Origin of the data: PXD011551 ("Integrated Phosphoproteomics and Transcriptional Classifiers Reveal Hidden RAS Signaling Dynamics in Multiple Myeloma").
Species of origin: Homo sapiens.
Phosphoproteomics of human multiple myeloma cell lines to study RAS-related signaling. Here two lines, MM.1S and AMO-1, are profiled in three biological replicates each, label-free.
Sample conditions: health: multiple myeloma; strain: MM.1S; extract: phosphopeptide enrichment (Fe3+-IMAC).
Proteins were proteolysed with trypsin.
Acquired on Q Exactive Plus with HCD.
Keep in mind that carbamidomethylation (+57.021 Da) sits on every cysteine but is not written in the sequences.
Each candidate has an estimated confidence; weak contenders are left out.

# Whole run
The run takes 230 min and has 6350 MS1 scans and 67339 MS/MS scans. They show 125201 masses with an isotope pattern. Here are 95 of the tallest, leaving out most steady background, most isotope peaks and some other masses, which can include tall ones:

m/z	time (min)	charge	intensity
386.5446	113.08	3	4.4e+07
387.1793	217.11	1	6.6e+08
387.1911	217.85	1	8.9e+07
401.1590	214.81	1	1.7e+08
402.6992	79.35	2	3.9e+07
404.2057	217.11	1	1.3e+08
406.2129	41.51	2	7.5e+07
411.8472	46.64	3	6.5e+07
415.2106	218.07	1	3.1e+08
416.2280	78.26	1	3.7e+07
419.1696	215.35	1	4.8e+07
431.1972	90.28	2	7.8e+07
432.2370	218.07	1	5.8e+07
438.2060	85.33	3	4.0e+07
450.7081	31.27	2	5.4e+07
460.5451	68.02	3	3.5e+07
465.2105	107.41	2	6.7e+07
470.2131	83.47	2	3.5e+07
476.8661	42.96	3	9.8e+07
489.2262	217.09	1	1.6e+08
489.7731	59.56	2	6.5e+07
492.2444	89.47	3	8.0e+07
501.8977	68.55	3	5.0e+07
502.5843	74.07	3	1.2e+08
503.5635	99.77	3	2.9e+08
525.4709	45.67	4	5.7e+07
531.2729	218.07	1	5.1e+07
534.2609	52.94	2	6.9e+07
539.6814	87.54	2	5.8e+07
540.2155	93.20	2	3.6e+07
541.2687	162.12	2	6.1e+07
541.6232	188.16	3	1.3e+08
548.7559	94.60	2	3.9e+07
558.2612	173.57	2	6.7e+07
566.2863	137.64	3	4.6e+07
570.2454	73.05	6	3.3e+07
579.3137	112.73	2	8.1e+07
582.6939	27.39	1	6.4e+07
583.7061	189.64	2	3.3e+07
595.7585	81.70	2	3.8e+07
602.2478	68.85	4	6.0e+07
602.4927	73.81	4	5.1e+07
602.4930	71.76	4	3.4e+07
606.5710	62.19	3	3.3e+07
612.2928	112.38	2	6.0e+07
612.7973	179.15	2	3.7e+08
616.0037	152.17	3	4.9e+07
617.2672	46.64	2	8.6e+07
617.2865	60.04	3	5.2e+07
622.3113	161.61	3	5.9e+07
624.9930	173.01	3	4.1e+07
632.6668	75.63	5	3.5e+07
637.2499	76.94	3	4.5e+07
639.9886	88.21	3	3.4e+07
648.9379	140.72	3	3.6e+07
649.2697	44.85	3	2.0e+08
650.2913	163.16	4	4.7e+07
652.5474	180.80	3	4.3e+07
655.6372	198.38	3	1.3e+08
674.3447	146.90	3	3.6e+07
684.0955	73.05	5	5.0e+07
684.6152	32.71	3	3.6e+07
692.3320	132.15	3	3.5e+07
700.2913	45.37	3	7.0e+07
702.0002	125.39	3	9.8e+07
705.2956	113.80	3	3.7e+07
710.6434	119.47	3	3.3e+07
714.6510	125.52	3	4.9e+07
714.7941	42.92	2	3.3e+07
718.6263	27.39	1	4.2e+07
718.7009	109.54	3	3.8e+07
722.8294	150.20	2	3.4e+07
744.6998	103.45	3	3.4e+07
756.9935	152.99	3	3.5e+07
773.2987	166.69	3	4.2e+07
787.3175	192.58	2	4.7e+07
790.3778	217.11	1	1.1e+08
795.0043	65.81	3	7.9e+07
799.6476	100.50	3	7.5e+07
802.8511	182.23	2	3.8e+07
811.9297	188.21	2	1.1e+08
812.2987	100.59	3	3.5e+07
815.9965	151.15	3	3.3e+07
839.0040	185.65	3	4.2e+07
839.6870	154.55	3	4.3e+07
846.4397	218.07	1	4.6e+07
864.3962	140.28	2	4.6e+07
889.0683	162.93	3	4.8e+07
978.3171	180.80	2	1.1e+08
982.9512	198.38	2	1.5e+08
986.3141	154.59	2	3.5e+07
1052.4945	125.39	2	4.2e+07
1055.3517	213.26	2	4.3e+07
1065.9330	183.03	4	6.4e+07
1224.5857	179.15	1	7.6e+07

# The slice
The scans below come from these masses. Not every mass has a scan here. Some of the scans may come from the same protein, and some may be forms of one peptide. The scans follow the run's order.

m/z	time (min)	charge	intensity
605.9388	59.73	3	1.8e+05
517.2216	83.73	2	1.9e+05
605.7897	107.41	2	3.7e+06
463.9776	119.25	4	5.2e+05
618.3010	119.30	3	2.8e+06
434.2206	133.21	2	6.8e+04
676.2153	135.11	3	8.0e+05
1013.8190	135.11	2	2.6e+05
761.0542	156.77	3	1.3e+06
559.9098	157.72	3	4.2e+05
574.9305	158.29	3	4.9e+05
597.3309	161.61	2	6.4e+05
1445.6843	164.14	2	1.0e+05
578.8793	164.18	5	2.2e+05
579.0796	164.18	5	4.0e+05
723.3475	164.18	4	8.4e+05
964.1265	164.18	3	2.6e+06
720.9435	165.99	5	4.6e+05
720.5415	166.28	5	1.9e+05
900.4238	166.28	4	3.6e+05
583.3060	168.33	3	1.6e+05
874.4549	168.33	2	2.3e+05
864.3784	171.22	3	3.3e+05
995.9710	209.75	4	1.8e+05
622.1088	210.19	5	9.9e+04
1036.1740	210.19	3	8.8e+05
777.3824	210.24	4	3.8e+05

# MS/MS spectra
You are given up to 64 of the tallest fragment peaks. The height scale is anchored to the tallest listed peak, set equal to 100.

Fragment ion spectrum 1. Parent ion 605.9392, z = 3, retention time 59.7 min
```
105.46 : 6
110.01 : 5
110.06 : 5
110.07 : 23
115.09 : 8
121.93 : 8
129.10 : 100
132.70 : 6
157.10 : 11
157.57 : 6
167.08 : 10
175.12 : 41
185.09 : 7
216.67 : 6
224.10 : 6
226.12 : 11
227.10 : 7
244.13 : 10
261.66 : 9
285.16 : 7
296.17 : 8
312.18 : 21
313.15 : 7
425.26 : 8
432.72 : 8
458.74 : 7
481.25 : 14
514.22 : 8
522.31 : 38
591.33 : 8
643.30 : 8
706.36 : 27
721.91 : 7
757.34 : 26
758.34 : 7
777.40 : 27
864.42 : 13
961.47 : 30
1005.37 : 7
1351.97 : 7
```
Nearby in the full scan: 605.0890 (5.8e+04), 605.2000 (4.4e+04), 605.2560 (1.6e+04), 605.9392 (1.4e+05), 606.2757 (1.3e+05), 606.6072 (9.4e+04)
Ions assigned:
m/z 175.12: y1 +R
m/z 312.18: y2 +H
m/z 425.26: y3 +L
m/z 522.31: y4 +P
m/z 261.66: y4^2+
m/z 244.13: b2 +KD
m/z 643.30: b7
m/z 757.34: b8 +N
m/z 591.33: y5-H3PO4
m/z 296.17: y5-H3PO4^2+
m/z 706.36: y6-H3PO4
m/z 777.40: y7-H3PO4
m/z 864.42: y8-H3PO4
m/z 432.72: y8-H3PO4^2+
m/z 481.25: y9-H3PO4^2+
m/z 226.12: b2-H2O
m/z 227.10: b2-NH3
m/z 313.15: b7-H2O^2+
m/z 157.10: int. PS-CO
m/z 167.08: int. PS-H2O
m/z 185.09: int. PS
m/z 514.22: int. PSGASN
m/z 110.07: imm(H)
Proposed sequence: KDPSGASNPSADS[Phospho]PLHR
Conf.: secure
Competing matches: n/a
Source protein: Hepatocyte nuclear factor 3-alpha (FOXA1, P55317)

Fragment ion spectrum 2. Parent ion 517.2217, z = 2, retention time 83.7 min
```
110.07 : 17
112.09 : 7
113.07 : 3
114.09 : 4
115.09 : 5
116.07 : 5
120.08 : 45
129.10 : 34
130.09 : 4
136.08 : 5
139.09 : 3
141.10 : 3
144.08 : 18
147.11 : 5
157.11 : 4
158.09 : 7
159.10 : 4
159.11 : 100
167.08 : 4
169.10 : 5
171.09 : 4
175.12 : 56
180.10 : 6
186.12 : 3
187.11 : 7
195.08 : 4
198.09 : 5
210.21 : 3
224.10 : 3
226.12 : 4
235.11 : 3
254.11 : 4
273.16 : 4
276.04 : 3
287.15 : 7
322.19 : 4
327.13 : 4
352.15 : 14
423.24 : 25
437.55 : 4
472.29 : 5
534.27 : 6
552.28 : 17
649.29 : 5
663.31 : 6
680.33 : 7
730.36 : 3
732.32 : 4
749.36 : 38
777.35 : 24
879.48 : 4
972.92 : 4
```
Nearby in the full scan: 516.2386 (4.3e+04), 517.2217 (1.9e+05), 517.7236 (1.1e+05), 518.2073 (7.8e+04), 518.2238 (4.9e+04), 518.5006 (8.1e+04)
Ions assigned:
m/z 175.12: y1 +R
m/z 322.19: y2 +F
m/z 423.24: y3 +T
m/z 552.28: y4 +E
m/z 680.33: y5 +Q
m/z 187.11: b2 +SV
m/z 157.11: y1-H2O
m/z 158.09: y1-NH3
m/z 534.27: y4-H2O
m/z 663.31: y5-NH3
m/z 749.36: y6-H3PO4
m/z 169.10: b2-H2O
m/z 159.11: a2
m/z 112.09: imm(R-NH3)
m/z 120.08: imm(F)
Proposed sequence: SVS[Phospho]QETFR
Conf.: secure
Competing matches: n/a
Source protein: E3 ubiquitin-protein ligase Hakai (CBLL1, Q75N03)

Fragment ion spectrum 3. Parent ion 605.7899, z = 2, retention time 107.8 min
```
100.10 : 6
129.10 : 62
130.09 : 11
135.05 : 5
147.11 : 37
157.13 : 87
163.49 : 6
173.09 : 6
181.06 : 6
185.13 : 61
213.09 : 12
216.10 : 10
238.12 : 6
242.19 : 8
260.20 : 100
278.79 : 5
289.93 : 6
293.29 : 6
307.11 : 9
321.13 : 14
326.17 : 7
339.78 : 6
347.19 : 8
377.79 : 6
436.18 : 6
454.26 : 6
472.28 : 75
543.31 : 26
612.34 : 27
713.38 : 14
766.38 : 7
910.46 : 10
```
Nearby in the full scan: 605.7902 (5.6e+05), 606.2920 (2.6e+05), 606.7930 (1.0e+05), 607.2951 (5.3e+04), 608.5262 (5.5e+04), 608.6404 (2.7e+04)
Ions assigned:
m/z 147.11: y1 +K
m/z 260.20: y2 +L
m/z 472.28: y4 +PD
m/z 543.31: y5 +A
m/z 185.13: b2 +LA
m/z 129.10: y1-H2O
m/z 130.09: y1-NH3
m/z 242.19: y2-H2O
m/z 454.26: y4-H2O
m/z 612.34: y6-H3PO4
m/z 713.38: y7-H3PO4
m/z 157.13: a2
m/z 173.09: int. AT
m/z 213.09: int. PD
m/z 216.10: int. TN
m/z 326.17: int. PDL
Proposed sequence: LATNTS[Phospho]APDLK
Conf.: probable
Competing matches: LATNT[Phospho]SAPDLK [outside chance]
These differ only in where the modification sits.
Source protein: Microtubule-associated protein 4 (MAP4, P27816)

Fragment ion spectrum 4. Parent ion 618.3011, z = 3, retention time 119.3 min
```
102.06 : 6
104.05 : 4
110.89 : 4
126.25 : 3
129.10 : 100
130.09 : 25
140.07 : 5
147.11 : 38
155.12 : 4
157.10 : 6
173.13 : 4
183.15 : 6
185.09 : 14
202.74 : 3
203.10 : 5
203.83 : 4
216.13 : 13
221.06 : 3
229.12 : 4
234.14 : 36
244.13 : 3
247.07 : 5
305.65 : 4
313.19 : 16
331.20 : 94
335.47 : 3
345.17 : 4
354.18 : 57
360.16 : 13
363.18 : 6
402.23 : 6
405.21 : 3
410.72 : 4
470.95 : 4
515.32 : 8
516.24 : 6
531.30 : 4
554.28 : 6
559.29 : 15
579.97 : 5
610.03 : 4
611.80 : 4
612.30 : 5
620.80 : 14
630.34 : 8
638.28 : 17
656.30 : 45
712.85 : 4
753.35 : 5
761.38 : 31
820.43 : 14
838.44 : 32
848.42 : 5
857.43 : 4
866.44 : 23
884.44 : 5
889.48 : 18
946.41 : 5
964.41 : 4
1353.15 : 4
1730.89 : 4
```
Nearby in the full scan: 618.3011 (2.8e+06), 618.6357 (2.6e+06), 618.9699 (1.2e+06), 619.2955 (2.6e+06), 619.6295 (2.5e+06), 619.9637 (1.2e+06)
Ions assigned:
m/z 147.11: y1 +K
m/z 234.14: y2 +S
m/z 331.20: y3 +P
m/z 402.23: y4 +A
m/z 515.32: y5 +L
m/z 630.34: y6 +D
m/z 761.38: y7 +M
m/z 889.48: y8 +K
m/z 516.24: b4
m/z 964.41: b8
m/z 129.10: y1-H2O
m/z 130.09: y1-NH3
m/z 216.13: y2-H2O
m/z 313.19: y3-H2O
m/z 157.10: y3-H2O^2+
m/z 656.30: b6-H3PO4
m/z 753.35: b7-H3PO4
m/z 866.44: b8-H3PO4
m/z 946.41: b8-H2O
m/z 620.80: b11-H3PO4^2+
m/z 102.06: a1
m/z 203.10: a2
m/z 612.30: p-H2O^3+
m/z 185.09: int. PS
m/z 229.12: int. DL
m/z 247.07: int. MD
m/z 360.16: int. MDL
m/z 104.05: imm(M)
Proposed sequence: ETERAS[Phospho]PIKMDLAPSK
Conf.: secure
Competing matches: n/a
Source protein: Microtubule-associated protein 4 (MAP4, P27816)

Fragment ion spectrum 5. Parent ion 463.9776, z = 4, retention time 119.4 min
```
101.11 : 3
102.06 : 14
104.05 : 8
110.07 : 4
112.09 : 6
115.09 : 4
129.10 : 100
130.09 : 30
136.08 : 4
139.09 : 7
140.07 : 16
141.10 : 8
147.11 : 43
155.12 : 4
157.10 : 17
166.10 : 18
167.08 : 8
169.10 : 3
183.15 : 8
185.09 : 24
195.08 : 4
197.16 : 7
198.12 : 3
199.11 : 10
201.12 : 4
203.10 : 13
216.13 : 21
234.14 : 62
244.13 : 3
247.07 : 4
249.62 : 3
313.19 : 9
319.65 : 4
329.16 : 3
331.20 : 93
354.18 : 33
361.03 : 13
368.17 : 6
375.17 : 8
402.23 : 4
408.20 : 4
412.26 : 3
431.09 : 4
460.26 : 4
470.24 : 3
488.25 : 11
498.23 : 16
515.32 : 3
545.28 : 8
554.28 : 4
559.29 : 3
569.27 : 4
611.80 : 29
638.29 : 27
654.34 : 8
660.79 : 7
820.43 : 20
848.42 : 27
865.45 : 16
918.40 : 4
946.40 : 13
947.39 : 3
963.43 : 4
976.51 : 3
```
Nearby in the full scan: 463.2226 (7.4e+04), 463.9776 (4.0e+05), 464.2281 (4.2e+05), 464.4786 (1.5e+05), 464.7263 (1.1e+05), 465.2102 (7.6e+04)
Same neutral mass as scan 4, in a different charge state and at about the same time. The peaks in common include scan 4's y1, y2, y3, y4 and y5.
Ions assigned:
m/z 147.11: y1 +K
m/z 234.14: y2 +S
m/z 331.20: y3 +P
m/z 166.10: y3^2+
m/z 402.23: y4 +A
m/z 515.32: y5 +L
m/z 129.10: y1-H2O
m/z 130.09: y1-NH3
m/z 216.13: y2-H2O
m/z 313.19: y3-H2O
m/z 157.10: y3-H2O^2+
m/z 498.23: b4-H2O
m/z 249.62: b4-H2O^2+
m/z 569.27: b5-H2O
m/z 946.40: b8-H2O
m/z 947.39: b8-NH3
m/z 660.79: b11-H2O^2+
m/z 102.06: a1
m/z 203.10: a2
m/z 141.10: int. AP-CO
m/z 167.08: int. PS-H2O
m/z 169.10: int. AP
m/z 185.09: int. PS
m/z 247.07: int. MD
m/z 375.17: int. KMD
m/z 488.25: int. IKMD
m/z 101.11: imm(K)
m/z 104.05: imm(M)
m/z 112.09: imm(R-NH3)
Proposed sequence: ETERAS[Phospho]PIKMDLAPSK
Conf.: favoured
Competing matches: ET[Phospho]ERASPIKMDLAPSK [outside chance]
These differ only in where the modification sits.
Source protein: Microtubule-associated protein 4 (MAP4, P27816)

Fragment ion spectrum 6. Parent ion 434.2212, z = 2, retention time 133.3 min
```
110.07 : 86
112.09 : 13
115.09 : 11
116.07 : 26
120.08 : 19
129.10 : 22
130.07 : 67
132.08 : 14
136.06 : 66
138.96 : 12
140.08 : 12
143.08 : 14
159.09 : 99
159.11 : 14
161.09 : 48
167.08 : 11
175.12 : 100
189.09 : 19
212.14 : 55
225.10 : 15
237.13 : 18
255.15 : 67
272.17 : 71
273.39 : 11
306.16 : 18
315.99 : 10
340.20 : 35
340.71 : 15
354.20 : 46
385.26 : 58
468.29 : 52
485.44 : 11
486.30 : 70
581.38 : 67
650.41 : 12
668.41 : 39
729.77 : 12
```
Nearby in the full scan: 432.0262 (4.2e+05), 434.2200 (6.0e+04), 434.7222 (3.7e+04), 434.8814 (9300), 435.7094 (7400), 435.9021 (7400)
Ions assigned:
m/z 175.12: y1 +R
m/z 272.17: y2 +P
m/z 385.26: y3 +L
m/z 189.09: b2 +TS
m/z 255.15: y2-NH3
m/z 468.29: y4-H3PO4
m/z 581.38: y5-H3PO4
m/z 668.41: y6-H3PO4
m/z 161.09: a2
m/z 112.09: imm(R-NH3)
Proposed sequence: TSLT[Phospho]LPR
Conf.: probable
Competing matches: TS[Phospho]LTLPR [outside chance]
These differ only in where the modification sits.
Source protein: Ral guanine nucleotide dissociation stimulator-like 1 (RGL1, Q9NZL6)

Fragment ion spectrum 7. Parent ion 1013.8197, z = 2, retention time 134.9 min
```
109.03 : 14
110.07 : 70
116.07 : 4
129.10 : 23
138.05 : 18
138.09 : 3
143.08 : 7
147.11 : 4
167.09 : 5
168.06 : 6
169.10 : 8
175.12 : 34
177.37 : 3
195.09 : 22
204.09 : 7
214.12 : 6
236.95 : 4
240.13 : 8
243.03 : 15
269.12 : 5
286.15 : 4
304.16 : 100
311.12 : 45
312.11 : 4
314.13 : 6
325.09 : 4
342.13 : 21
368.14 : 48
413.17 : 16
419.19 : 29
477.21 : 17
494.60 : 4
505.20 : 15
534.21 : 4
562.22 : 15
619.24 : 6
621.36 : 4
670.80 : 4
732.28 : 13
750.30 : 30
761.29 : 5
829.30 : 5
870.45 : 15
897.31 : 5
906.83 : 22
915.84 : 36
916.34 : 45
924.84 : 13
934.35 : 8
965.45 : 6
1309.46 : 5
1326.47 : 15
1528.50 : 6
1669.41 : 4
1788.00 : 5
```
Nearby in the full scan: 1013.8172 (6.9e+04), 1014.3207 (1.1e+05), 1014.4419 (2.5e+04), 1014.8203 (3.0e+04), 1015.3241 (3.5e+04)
Ions assigned:
m/z 175.12: y1 +R
m/z 304.16: y2 +E
m/z 419.19: y3 +D
m/z 534.21: y4 +D
m/z 311.12: b2 +[Acetyl]-MH
m/z 368.14: b3 +G
m/z 505.20: b4 +H
m/z 562.22: b5 +G
m/z 619.24: b6 +G
m/z 286.15: y2-H2O
m/z 750.30: y6-H3PO4
m/z 477.21: a4
m/z 167.09: int. HG-CO
m/z 195.09: int. HG
m/z 110.07: imm(H)
Proposed sequence: [Acetyl]-MHGHGGYDS[Phospho]DFS[Phospho]DDER
Conf.: favoured
Competing matches: [Acetyl]-MHGHGGY[Phospho]DSDFS[Phospho]DDER [outside chance]
These differ only in where the modification sits.
Source protein: Protein FRA10AC1 (FRA10AC1, Q70Z53)

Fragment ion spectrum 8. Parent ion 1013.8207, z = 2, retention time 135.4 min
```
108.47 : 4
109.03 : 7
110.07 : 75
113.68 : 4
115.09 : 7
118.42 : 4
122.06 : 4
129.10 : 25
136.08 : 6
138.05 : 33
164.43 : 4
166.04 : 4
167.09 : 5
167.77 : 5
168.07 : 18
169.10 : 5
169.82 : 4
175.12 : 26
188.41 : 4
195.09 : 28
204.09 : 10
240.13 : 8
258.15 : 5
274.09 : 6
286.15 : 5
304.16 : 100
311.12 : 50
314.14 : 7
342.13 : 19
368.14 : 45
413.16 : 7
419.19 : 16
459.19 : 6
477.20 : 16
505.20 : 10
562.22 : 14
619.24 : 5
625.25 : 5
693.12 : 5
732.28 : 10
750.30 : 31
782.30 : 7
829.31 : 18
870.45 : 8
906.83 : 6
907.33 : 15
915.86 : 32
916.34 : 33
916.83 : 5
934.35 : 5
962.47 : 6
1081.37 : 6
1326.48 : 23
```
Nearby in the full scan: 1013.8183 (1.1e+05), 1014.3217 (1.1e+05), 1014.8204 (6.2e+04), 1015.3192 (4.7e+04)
Ions assigned:
m/z 175.12: y1 +R
m/z 304.16: y2 +E
m/z 419.19: y3 +D
m/z 311.12: b2 +[Acetyl]-MH
m/z 368.14: b3 +G
m/z 505.20: b4 +H
m/z 562.22: b5 +G
m/z 619.24: b6 +G
m/z 782.30: b7 +Y
m/z 286.15: y2-H2O
m/z 750.30: y6-H3PO4
m/z 1081.37: b10-H3PO4
m/z 477.20: a4
m/z 167.09: int. HG-CO
m/z 195.09: int. HG
m/z 110.07: imm(H)
m/z 136.08: imm(Y)
Proposed sequence: [Acetyl]-MHGHGGYDS[Phospho]DFS[Phospho]DDER
Conf.: secure
Competing matches: n/a
Source protein: Protein FRA10AC1 (FRA10AC1, Q70Z53)

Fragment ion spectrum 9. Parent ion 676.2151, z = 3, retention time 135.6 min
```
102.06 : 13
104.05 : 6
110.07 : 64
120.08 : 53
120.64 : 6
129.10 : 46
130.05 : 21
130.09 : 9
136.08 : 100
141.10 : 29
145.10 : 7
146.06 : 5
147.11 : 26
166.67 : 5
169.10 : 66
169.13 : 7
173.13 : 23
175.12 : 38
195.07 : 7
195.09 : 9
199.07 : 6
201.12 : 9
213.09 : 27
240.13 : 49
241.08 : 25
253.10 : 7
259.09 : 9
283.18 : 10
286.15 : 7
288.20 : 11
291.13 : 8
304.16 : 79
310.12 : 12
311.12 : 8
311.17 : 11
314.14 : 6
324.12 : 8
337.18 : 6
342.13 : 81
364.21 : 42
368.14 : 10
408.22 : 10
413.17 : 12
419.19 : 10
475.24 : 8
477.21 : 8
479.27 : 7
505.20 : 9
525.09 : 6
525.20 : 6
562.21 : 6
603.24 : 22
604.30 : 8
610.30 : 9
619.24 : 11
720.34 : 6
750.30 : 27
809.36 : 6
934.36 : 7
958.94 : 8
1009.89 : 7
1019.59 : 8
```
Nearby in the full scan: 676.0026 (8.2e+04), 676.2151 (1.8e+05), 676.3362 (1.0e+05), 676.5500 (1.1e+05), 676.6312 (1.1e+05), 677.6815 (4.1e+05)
The same neutral mass as scan 8, at another charge and at about the same time. Shared peaks include scan 8's b2, b3, b4, b5, b6, y1, y2 and y3.
Ions assigned:
m/z 175.12: y1 +R
m/z 304.16: y2 +E
m/z 419.19: y3 +D
m/z 311.12: b2 +[Acetyl]-MH
m/z 368.14: b3 +G
m/z 505.20: b4 +H
m/z 253.10: b4^2+
m/z 562.21: b5 +G
m/z 619.24: b6 +G
m/z 310.12: b6^2+
m/z 286.15: y2-H2O
m/z 603.24: y5-H3PO4
m/z 750.30: y6-H3PO4
m/z 146.06: a1
m/z 195.09: int. HG
m/z 102.06: imm(E)
m/z 104.05: imm(M)
m/z 110.07: imm(H)
m/z 120.08: imm(F)
m/z 136.08: imm(Y)
Proposed sequence: [Acetyl]-MHGHGGYDS[Phospho]DFS[Phospho]DDER
Conf.: probable
Competing matches: [Acetyl]-MHGHGGY[Phospho]DSDFS[Phospho]DDER [outside chance]
These differ only in where the modification sits.
Source protein: Protein FRA10AC1 (FRA10AC1, Q70Z53)

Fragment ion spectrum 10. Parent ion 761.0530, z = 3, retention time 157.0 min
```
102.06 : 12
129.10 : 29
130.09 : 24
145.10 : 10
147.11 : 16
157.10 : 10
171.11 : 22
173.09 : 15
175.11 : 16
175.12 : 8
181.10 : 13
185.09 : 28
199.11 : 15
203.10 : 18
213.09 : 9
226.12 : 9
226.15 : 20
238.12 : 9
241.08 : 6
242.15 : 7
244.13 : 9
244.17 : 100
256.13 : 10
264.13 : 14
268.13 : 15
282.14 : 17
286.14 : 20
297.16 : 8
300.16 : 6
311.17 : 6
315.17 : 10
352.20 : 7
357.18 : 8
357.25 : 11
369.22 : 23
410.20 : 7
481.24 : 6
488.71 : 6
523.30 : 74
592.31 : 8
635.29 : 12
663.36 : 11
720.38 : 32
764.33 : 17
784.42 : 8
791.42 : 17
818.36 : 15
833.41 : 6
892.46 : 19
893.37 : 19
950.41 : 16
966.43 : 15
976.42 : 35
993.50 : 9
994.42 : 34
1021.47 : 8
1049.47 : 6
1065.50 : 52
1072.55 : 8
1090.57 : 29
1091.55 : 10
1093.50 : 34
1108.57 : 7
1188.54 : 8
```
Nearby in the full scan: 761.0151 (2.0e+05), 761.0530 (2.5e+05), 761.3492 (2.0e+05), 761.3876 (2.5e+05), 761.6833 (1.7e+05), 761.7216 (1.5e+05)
Ions assigned:
m/z 147.11: y1 +K
m/z 244.17: y2 +P
m/z 357.25: y3 +L
m/z 833.41: y16^2+
m/z 203.10: b2 +TT
m/z 129.10: y1-H2O
m/z 130.09: y1-NH3
m/z 226.15: y2-H2O
m/z 185.09: b2-H2O
m/z 286.14: b3-H2O
m/z 357.18: b4-H2O
m/z 175.11: a2
m/z 226.12: int. TAA-H2O
m/z 238.12: int. TGP-H2O
m/z 242.15: int. AAV
m/z 244.13: int. TAA
m/z 256.13: int. TGP
m/z 315.17: int. TAAA
Proposed sequence: TTTAAAVASTGPSSRS[Phospho]PSTLLPK
Conf.: uncertain
Competing matches: TTTAAAVAS[Phospho]TGPSSRSPSTLLPK [outside chance]; TTTAAAVASTGPSSRSPS[Phospho]TLLPK [outside chance]; TTTAAAVASTGPSS[Phospho]RSPSTLLPK [outside chance]
These differ only in where the modification sits.
Source protein: Microtubule-associated protein 4 (MAP4, P27816), if the peptide is right

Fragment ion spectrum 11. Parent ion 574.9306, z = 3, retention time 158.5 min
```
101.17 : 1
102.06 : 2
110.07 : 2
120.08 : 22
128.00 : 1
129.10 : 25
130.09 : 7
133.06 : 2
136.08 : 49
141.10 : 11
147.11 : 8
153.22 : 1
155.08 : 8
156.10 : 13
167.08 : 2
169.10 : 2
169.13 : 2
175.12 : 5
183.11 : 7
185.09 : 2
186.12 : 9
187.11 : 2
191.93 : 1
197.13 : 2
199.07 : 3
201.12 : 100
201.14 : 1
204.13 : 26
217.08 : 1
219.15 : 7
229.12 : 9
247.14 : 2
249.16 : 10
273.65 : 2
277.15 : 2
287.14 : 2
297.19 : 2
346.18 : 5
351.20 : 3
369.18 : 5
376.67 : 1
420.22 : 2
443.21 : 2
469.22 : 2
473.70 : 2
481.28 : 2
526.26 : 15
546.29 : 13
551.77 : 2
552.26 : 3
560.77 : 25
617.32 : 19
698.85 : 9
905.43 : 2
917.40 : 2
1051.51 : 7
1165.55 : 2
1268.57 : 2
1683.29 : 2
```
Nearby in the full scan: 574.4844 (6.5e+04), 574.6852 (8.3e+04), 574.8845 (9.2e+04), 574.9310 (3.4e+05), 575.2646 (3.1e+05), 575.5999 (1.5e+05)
Ions assigned:
m/z 147.11: y1 +K
m/z 204.13: y2 +G
m/z 351.20: y3 +F
m/z 420.22: y8^2+
m/z 1051.51: y10 +PD
m/z 526.26: y10^2+
m/z 229.12: b2 +DI
m/z 129.10: y1-H2O
m/z 130.09: y1-NH3
m/z 186.12: y2-H2O
m/z 187.11: y2-NH3
m/z 469.22: y9-NH3^2+
m/z 560.77: y11-H3PO4^2+
m/z 617.32: y12-H3PO4^2+
m/z 698.85: y13-H3PO4^2+
m/z 201.12: a2
m/z 249.16: int. IY-CO
m/z 277.15: int. IY
m/z 120.08: imm(F)
m/z 136.08: imm(Y)
Proposed sequence: DIYLS[Phospho]PDRTGSSFGK
Conf.: secure
Competing matches: n/a
Source protein: U2 small nuclear ribonucleoprotein auxiliary factor 35 kDa subunit-related protein 2 (ZRSR2, Q15696)

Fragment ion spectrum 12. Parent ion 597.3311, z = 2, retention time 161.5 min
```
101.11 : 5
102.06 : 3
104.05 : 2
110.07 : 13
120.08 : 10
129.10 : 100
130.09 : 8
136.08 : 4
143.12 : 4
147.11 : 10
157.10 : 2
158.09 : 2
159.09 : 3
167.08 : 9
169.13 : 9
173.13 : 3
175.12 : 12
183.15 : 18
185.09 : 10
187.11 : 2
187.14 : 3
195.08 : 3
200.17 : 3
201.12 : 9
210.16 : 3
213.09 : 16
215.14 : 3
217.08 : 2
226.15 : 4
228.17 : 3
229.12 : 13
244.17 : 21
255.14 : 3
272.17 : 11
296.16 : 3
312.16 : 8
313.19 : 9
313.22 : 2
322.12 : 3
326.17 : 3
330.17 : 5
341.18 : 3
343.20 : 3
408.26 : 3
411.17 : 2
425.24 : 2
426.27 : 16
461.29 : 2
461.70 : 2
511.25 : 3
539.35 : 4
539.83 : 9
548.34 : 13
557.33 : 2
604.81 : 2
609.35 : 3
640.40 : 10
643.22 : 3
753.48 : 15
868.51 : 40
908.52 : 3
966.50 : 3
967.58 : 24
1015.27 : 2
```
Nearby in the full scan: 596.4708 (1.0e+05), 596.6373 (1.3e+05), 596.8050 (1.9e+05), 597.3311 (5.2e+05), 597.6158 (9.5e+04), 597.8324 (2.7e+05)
Ions assigned:
m/z 147.11: y1 +K
m/z 244.17: y2 +P
m/z 411.17: y3 +S[Phospho]
m/z 966.50: y8
m/z 228.17: b2 +KV
m/z 343.20: b3 +D
m/z 557.33: b5 +LT
m/z 129.10: y1-H2O
m/z 130.09: y1-NH3
m/z 226.15: y2-H2O
m/z 313.19: y3-H3PO4
m/z 426.27: y4-H3PO4
m/z 539.35: y5-H3PO4
m/z 640.40: y6-H3PO4
m/z 753.48: y7-H3PO4
m/z 868.51: y8-H3PO4
m/z 967.58: y9-H3PO4
m/z 210.16: b2-H2O
m/z 326.17: b3-NH3
m/z 101.11: a1
m/z 200.17: a2
m/z 548.34: p-H3PO4^2+
m/z 312.16: int. DLT-H2O
m/z 330.17: int. DLT
Proposed sequence: KVDLTLLS[Phospho]PK
Conf.: secure
Competing matches: n/a
Source protein: a variant or close relative of Microtubule-associated protein 4 (MAP4, P27816)

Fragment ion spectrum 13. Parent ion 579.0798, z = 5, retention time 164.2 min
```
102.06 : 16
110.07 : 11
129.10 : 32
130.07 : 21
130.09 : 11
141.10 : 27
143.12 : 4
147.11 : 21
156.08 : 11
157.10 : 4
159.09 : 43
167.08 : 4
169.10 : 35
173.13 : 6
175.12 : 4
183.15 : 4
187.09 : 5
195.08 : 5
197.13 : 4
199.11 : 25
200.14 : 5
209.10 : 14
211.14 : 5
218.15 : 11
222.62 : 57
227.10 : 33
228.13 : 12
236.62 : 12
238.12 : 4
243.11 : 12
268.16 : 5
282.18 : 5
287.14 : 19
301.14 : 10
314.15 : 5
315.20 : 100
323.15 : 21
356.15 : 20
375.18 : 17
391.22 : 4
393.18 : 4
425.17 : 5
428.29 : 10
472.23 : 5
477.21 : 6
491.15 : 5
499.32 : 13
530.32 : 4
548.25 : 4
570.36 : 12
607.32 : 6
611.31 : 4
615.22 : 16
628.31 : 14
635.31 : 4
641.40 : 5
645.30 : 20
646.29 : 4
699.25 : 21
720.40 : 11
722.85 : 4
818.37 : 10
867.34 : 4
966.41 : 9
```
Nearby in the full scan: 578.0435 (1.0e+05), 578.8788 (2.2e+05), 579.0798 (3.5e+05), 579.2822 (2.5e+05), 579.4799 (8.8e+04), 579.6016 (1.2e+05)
Ions assigned:
m/z 147.11: y1 +K
m/z 218.15: y2 +A
m/z 315.20: y3 +P
m/z 428.29: y4 +I
m/z 499.32: y5 +A
m/z 570.36: y6 +A
m/z 641.40: y7 +A
m/z 628.31: y13^2+
m/z 209.10: b2 +HA
m/z 699.25: b6
m/z 867.34: b8 +PA
m/z 966.41: b9 +V
m/z 818.37: b17^2+
m/z 129.10: y1-H2O
m/z 130.09: y1-NH3
m/z 200.14: y2-H2O
m/z 375.18: b4-H3PO4
m/z 472.23: b5-H3PO4
m/z 236.62: b5-H3PO4^2+
m/z 301.14: b6-H3PO4^2+
m/z 425.17: b8-H2O^2+
m/z 228.13: int. GVA
m/z 268.16: int. PAV
m/z 282.18: int. AIP
m/z 356.15: int. PEE
m/z 491.15: int. PS[Phospho]PE
m/z 615.22: int. PEESGD
m/z 102.06: imm(E)
m/z 110.07: imm(H)
Proposed sequence: HAPS[Phospho]PEPAVQGTGVAGVPEESGDAAAIPAK with an M+1 precursor
Conf.: probable
Competing matches: n/a
Source protein: Uracil-DNA glycosylase (UNG, P13051)

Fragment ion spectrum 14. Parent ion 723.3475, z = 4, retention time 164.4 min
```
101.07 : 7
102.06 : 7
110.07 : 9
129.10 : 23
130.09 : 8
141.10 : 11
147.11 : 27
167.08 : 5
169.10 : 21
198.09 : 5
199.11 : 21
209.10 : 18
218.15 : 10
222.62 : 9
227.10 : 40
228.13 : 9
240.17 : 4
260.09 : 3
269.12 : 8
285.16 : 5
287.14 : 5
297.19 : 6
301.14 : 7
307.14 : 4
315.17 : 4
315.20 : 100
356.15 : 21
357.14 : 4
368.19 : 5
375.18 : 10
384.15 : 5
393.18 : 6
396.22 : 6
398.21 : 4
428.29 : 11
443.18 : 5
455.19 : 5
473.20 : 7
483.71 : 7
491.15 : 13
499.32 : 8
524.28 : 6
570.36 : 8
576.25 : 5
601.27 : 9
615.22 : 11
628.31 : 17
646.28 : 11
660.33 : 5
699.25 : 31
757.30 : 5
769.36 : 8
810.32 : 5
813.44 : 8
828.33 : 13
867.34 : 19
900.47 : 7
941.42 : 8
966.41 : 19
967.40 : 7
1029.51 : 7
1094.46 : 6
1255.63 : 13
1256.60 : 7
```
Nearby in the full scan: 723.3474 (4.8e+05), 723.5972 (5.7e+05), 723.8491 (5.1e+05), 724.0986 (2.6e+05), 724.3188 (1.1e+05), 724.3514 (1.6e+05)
Ions assigned:
m/z 147.11: y1 +K
m/z 218.15: y2 +A
m/z 315.20: y3 +P
m/z 428.29: y4 +I
m/z 499.32: y5 +A
m/z 570.36: y6 +A
m/z 813.44: y9 +GDA
m/z 900.47: y10 +S
m/z 1029.51: y11 +E
m/z 1255.63: y13 +PE
m/z 628.31: y13^2+
m/z 209.10: b2 +HA
m/z 699.25: b6
m/z 867.34: b8 +PA
m/z 966.41: b9 +V
m/z 483.71: b9^2+
m/z 1094.46: b10 +Q
m/z 576.25: b11^2+ +G
m/z 129.10: y1-H2O
m/z 130.09: y1-NH3
m/z 297.19: y3-H2O
m/z 375.18: b4-H3PO4
m/z 601.27: b6-H3PO4
m/z 301.14: b6-H3PO4^2+
m/z 769.36: b8-H3PO4
m/z 646.28: b13-H2O^2+
m/z 141.10: int. AP-CO
m/z 169.10: int. AP
m/z 199.11: int. PE-CO
m/z 227.10: int. PE
m/z 228.13: int. VQ
m/z 260.09: int. SGD
m/z 285.16: int. VQG
m/z 356.15: int. PEE
m/z 396.22: int. PAVQ
m/z 443.18: int. PEES
m/z 491.15: int. PS[Phospho]PE
m/z 615.22: int. PEESGD
m/z 101.07: imm(Q)
m/z 102.06: imm(E)
m/z 110.07: imm(H)
Proposed sequence: HAPS[Phospho]PEPAVQGTGVAGVPEESGDAAAIPAK
Conf.: secure
Competing matches: n/a
Source protein: Uracil-DNA glycosylase (UNG, P13051)

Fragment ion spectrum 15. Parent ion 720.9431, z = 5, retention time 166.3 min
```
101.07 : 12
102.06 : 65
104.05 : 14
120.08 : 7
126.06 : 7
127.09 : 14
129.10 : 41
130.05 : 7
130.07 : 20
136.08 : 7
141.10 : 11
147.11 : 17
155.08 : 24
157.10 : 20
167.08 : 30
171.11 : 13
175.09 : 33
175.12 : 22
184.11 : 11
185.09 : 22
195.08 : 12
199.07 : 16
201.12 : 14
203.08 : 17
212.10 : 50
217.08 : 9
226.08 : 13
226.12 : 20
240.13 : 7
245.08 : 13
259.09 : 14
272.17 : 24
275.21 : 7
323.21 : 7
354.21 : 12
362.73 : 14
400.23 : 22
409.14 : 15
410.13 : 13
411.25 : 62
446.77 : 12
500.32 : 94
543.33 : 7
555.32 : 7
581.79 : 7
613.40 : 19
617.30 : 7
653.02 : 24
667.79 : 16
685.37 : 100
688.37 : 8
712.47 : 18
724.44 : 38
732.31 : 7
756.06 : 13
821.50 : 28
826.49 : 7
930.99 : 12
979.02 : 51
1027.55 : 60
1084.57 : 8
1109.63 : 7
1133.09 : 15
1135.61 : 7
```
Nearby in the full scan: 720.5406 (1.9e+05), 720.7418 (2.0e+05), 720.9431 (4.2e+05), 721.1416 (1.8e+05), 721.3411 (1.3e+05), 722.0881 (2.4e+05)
Ions assigned:
m/z 175.12: y1 +R
m/z 400.23: y3 +PQ
m/z 724.44: y6 +PKV
m/z 362.73: y6^2+
m/z 821.50: y7 +P
m/z 411.25: y7^2+
m/z 446.77: y8^2+ +A
m/z 1135.61: y10 +NE
m/z 979.02: y17^2+
m/z 653.02: y17^3+
m/z 1027.55: y18^2+ +P
m/z 685.37: y18^3+
m/z 1084.57: y19^2+ +N
m/z 1133.09: y20^2+ +P
m/z 354.21: y6-NH3^2+
m/z 226.08: b2-NH3
m/z 101.07: a1
m/z 212.10: int. GPG
m/z 323.21: int. PPK
m/z 102.06: imm(E)
Proposed sequence: QNSDPTSEGPGPS[Phospho]PNPPAWVRPDNEAPPKVPQR with an M+2 precursor
Conf.: uncertain
Competing matches: QNSDPTS[Phospho]EGPGPSPNPPAWVRPDNEAPPKVPQR with an M+2 precursor [outside chance]; QNS[Phospho]DPTSEGPGPSPNPPAWVRPDNEAPPKVPQR with an M+2 precursor [outside chance]; QNSDPT[Phospho]SEGPGPSPNPPAWVRPDNEAPPKVPQR with an M+2 precursor [outside chance]
These differ only in where the modification sits.
Source protein: Misshapen-like kinase 1 (MINK1, Q8N4C8)

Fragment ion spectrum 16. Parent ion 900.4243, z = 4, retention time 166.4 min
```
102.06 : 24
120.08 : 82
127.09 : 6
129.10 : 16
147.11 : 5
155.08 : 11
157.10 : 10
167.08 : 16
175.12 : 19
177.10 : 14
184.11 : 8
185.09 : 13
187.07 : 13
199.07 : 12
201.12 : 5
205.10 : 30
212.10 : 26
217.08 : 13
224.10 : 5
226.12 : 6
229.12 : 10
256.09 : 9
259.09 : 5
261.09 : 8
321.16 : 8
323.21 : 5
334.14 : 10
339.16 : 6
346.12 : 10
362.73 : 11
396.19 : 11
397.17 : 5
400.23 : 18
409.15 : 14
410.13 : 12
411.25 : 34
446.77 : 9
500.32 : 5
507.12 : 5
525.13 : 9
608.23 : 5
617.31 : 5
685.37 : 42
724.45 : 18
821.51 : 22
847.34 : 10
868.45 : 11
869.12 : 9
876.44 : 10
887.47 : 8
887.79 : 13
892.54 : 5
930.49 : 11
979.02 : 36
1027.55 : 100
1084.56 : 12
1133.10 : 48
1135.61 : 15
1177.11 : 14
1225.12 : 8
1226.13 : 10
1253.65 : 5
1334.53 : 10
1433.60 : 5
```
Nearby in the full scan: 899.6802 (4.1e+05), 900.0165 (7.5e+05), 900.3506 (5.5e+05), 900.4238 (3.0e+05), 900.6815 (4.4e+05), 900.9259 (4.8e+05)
Ions assigned:
m/z 175.12: y1 +R
m/z 400.23: y3 +PQ
m/z 724.45: y6 +PKV
m/z 362.73: y6^2+
m/z 821.51: y7 +P
m/z 411.25: y7^2+
m/z 892.54: y8 +A
m/z 446.77: y8^2+
m/z 1135.61: y10 +NE
m/z 930.49: y16^2+
m/z 979.02: y17^2+ +P
m/z 1027.55: y18^2+ +P
m/z 685.37: y18^3+
m/z 1084.56: y19^2+ +N
m/z 1133.10: y20^2+ +P
m/z 1225.12: y22^2+ +PS
m/z 1253.65: y23^2+ +G
m/z 868.45: y24^3+ +P
m/z 887.47: y25^3+ +G
m/z 525.13: b4
m/z 617.31: y11-NH3^2+
m/z 507.12: b4-H2O
m/z 127.09: int. GP-CO
m/z 155.08: int. GP
m/z 157.10: int. PS-CO
m/z 167.08: int. PS-H2O
m/z 184.11: int. PN-CO
m/z 185.09: int. PS
m/z 187.07: int. EG
m/z 199.07: int. SE-H2O
m/z 212.10: int. PN
m/z 217.08: int. SE
m/z 226.12: int. PQ
m/z 323.21: int. PPK
m/z 339.16: int. PGPS
m/z 396.19: int. PSPN
m/z 102.06: imm(E)
Proposed sequence: QNS[Phospho]DPTSEGPGPSPNPPAWVRPDNEAPPKVPQR
Conf.: probable
Competing matches: n/a
Source protein: Misshapen-like kinase 1 (MINK1, Q8N4C8)

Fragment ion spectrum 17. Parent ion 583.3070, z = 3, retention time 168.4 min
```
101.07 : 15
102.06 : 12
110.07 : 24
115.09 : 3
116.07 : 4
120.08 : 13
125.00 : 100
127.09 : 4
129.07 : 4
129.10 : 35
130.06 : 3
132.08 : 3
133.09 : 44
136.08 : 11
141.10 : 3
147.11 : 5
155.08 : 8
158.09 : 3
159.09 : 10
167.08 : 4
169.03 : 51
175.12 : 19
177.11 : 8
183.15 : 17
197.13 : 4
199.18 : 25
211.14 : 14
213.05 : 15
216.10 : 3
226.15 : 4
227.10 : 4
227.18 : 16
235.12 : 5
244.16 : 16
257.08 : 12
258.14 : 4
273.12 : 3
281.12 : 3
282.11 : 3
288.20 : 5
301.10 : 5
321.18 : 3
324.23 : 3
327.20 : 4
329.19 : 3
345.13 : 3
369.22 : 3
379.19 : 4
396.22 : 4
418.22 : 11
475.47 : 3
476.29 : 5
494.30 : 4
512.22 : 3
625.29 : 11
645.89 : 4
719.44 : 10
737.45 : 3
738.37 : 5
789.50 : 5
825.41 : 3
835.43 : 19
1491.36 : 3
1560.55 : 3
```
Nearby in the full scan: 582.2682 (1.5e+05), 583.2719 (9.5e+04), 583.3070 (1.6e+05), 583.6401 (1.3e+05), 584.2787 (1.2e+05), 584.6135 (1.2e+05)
Ions assigned:
m/z 147.11: y1 +K
m/z 244.16: y2 +P
m/z 512.22: y4 +ST[Phospho]
m/z 625.29: y5 +L
m/z 835.43: y7 +PL
m/z 418.22: y7^2+
m/z 227.18: b2 +LL
m/z 129.10: y1-H2O
m/z 226.15: y2-H2O
m/z 327.20: y3-H3PO4
m/z 737.45: y7-H3PO4
m/z 825.41: b9-NH3
m/z 199.18: a2
m/z 101.07: imm(Q)
Proposed sequence: LLASQGSQGAPLLST[Phospho]PK
Conf.: probable
Competing matches: LLASQGSQGAPLLS[Phospho]TPK [outside chance]
These differ only in where the modification sits.
Source protein: Kinesin-like protein KIF22 (KIF22, Q14807)

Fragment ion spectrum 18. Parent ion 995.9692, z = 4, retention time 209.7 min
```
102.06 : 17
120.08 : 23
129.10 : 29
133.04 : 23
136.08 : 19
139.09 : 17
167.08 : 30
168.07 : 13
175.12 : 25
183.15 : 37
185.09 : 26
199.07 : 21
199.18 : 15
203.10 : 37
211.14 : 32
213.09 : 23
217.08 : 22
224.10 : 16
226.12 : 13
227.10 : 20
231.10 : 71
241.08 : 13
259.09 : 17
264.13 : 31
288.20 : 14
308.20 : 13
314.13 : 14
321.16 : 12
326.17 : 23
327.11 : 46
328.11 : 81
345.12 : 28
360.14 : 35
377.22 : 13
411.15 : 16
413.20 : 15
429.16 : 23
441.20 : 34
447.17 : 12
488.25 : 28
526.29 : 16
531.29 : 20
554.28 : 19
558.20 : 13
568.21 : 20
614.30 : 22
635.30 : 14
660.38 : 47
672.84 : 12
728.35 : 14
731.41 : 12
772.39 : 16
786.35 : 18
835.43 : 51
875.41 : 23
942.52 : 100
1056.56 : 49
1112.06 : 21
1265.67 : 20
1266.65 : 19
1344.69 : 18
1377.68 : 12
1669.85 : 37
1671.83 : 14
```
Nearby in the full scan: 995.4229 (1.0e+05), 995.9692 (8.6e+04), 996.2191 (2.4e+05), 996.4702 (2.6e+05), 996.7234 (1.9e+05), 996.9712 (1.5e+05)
Ions assigned:
m/z 175.12: y1 +R
m/z 288.20: y2 +I
m/z 660.38: y5 +PFQ
m/z 942.52: y8 +PNA
m/z 1056.56: y9 +N
m/z 1344.69: y11 +CK
m/z 672.84: y11^2+
m/z 1669.85: y14 +PLD
m/z 835.43: y14^2+
m/z 1112.06: y19^2+
m/z 1265.67: y22^2+ +PPL
m/z 231.10: b2 +TE
m/z 360.14: b3 +E
m/z 447.17: b4 +S
m/z 786.35: b7 +EPL
m/z 213.09: b2-H2O
m/z 429.16: b4-H2O
m/z 558.20: b5-H2O
m/z 203.10: a2
m/z 167.08: int. PS-H2O
m/z 183.15: int. PL-CO
m/z 185.09: int. PS
m/z 199.07: int. ES-H2O
m/z 211.14: int. PL
m/z 217.08: int. ES
m/z 227.10: int. EP
m/z 241.08: int. EE-H2O
m/z 259.09: int. EE
m/z 308.20: int. PLP
m/z 314.13: int. SEP
m/z 326.17: int. LPD
m/z 327.11: int. PSC-H2O
m/z 328.11: int. PDD
m/z 345.12: int. PSC
m/z 441.20: int. LPDD
m/z 554.28: int. PDDLL
m/z 614.30: int. PLDCK
m/z 635.30: int. PPLPDD
m/z 102.06: imm(E)
m/z 120.08: imm(F)
m/z 133.04: imm(C(cam))
Proposed sequence: TEESEPLPSCPGS[Phospho]PPLPDDLLPLDCKNPNAPFQIR
Conf.: favoured
Competing matches: TEESEPLPS[Phospho]CPGSPPLPDDLLPLDCKNPNAPFQIR [outside chance]
These differ only in where the modification sits.
Source protein: STAGA complex 65 subunit gamma (SUPT7L, O94864)

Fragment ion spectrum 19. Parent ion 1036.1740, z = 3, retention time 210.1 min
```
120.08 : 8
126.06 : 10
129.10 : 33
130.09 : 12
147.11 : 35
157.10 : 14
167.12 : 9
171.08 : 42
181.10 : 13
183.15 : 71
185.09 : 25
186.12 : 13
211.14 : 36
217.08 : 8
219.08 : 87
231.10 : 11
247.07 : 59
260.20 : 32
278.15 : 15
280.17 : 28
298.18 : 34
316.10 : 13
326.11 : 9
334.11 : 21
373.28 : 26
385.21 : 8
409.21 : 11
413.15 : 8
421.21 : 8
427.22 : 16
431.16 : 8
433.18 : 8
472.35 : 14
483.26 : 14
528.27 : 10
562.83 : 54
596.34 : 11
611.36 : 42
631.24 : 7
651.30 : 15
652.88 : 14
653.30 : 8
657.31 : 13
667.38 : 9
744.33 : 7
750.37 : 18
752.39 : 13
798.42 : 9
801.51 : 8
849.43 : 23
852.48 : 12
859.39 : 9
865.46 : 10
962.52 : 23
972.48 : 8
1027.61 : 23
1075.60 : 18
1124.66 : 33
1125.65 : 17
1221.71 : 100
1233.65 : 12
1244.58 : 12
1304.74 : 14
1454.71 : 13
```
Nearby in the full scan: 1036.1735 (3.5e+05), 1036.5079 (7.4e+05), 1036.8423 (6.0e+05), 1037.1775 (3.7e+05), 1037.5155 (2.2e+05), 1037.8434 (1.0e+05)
Ions assigned:
m/z 147.11: y1 +K
m/z 260.20: y2 +I
m/z 373.28: y3 +L
m/z 472.35: y4 +V
m/z 801.51: y7 +TEV
m/z 1027.61: y9 +PE
m/z 1124.66: y10 +P
m/z 562.83: y10^2+
m/z 1221.71: y11 +P
m/z 611.36: y11^2+
m/z 247.07: b2 +DM
m/z 334.11: b3 +S
m/z 431.16: b4 +P
m/z 129.10: y1-H2O
m/z 130.09: y1-NH3
m/z 1304.74: y12-H3PO4
m/z 652.88: y12-H3PO4^2+
m/z 852.48: y16-H3PO4^2+
m/z 316.10: b3-H2O
m/z 413.15: b4-H2O
m/z 219.08: a2
m/z 157.10: int. SP-CO
m/z 183.15: int. PL-CO
m/z 185.09: int. SP
m/z 186.12: int. GK
m/z 211.14: int. PL
m/z 217.08: int. SE
m/z 231.10: int. ET
m/z 280.17: int. SPL-H2O
m/z 298.18: int. SPL
m/z 385.21: int. SPLS
m/z 421.21: int. PPPE
m/z 427.22: int. PLSE
m/z 433.18: int. TEMA
m/z 528.27: int. PLSET
m/z 651.30: int. PPPETE
m/z 657.31: int. PLSETE
Proposed sequence: DMSPLSETEMALGKDVT[Phospho]PPPETEVVLIK
Conf.: probable
Competing matches: n/a
Source protein: Microtubule-associated protein 4 (MAP4, P27816)

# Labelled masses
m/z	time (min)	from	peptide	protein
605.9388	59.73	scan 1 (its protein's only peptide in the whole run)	KDPSGASNPSADS[Phospho]PLHR	FOXA1 (rests on one peptide)
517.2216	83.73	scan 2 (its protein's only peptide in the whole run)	SVS[Phospho]QETFR	CBLL1 (rests on one peptide)
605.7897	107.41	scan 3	LATNTS[Phospho]APDLK (site uncertain)	MAP4
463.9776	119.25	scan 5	ETERAS[Phospho]PIKMDLAPSK (site uncertain)	MAP4
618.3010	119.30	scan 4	ETERAS[Phospho]PIKMDLAPSK	MAP4
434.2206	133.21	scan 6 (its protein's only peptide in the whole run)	TSLT[Phospho]LPR (site uncertain)	RGL1 (rests on one peptide)
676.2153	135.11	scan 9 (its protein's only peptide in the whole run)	[Acetyl]-MHGHGGYDS[Phospho]DFS[Phospho]DDER (site uncertain)	FRA10AC1 (rests on one peptide)
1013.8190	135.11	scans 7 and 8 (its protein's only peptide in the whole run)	[Acetyl]-MHGHGGYDS[Phospho]DFS[Phospho]DDER	FRA10AC1 (rests on one peptide)
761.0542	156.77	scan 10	TTTAAAVASTGPSSRS[Phospho]PSTLLPK (only a guess)	MAP4, if the peptide is right
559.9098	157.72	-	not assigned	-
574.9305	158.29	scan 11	DIYLS[Phospho]PDRTGSSFGK	ZRSR2
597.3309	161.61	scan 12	KVDLTLLS[Phospho]PK	a variant or close relative of MAP4
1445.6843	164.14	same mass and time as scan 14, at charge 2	HAPS[Phospho]PEPAVQGTGVAGVPEESGDAAAIPAK	UNG
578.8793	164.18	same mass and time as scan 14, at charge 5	HAPS[Phospho]PEPAVQGTGVAGVPEESGDAAAIPAK	UNG
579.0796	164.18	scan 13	HAPS[Phospho]PEPAVQGTGVAGVPEESGDAAAIPAK with an M+1 precursor	UNG
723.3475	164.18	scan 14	HAPS[Phospho]PEPAVQGTGVAGVPEESGDAAAIPAK	UNG
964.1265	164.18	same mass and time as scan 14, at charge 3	HAPS[Phospho]PEPAVQGTGVAGVPEESGDAAAIPAK	UNG
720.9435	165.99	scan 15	QNSDPTSEGPGPS[Phospho]PNPPAWVRPDNEAPPKVPQR with an M+2 precursor (site uncertain)	MINK1
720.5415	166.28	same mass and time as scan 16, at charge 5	QNS[Phospho]DPTSEGPGPSPNPPAWVRPDNEAPPKVPQR	MINK1
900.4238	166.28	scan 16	QNS[Phospho]DPTSEGPGPSPNPPAWVRPDNEAPPKVPQR	MINK1
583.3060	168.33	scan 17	LLASQGSQGAPLLST[Phospho]PK (site uncertain)	KIF22
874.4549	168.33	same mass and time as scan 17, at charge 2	LLASQGSQGAPLLST[Phospho]PK (site uncertain)	KIF22
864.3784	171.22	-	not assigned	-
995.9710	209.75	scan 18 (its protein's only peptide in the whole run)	TEESEPLPSCPGS[Phospho]PPLPDDLLPLDCKNPNAPFQIR (site uncertain)	SUPT7L (rests on one peptide)
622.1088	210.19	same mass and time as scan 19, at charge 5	DMSPLSETEMALGKDVT[Phospho]PPPETEVVLIK	MAP4
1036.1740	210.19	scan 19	DMSPLSETEMALGKDVT[Phospho]PPPETEVVLIK	MAP4
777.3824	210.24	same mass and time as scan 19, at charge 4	DMSPLSETEMALGKDVT[Phospho]PPPETEVVLIK	MAP4

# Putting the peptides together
- Scans 3, 4, 5, 12 and 19: 4 peptides of Microtubule-associated protein 4 (MAP4, P27816) or of its close relatives. Scan 10 may belong here too.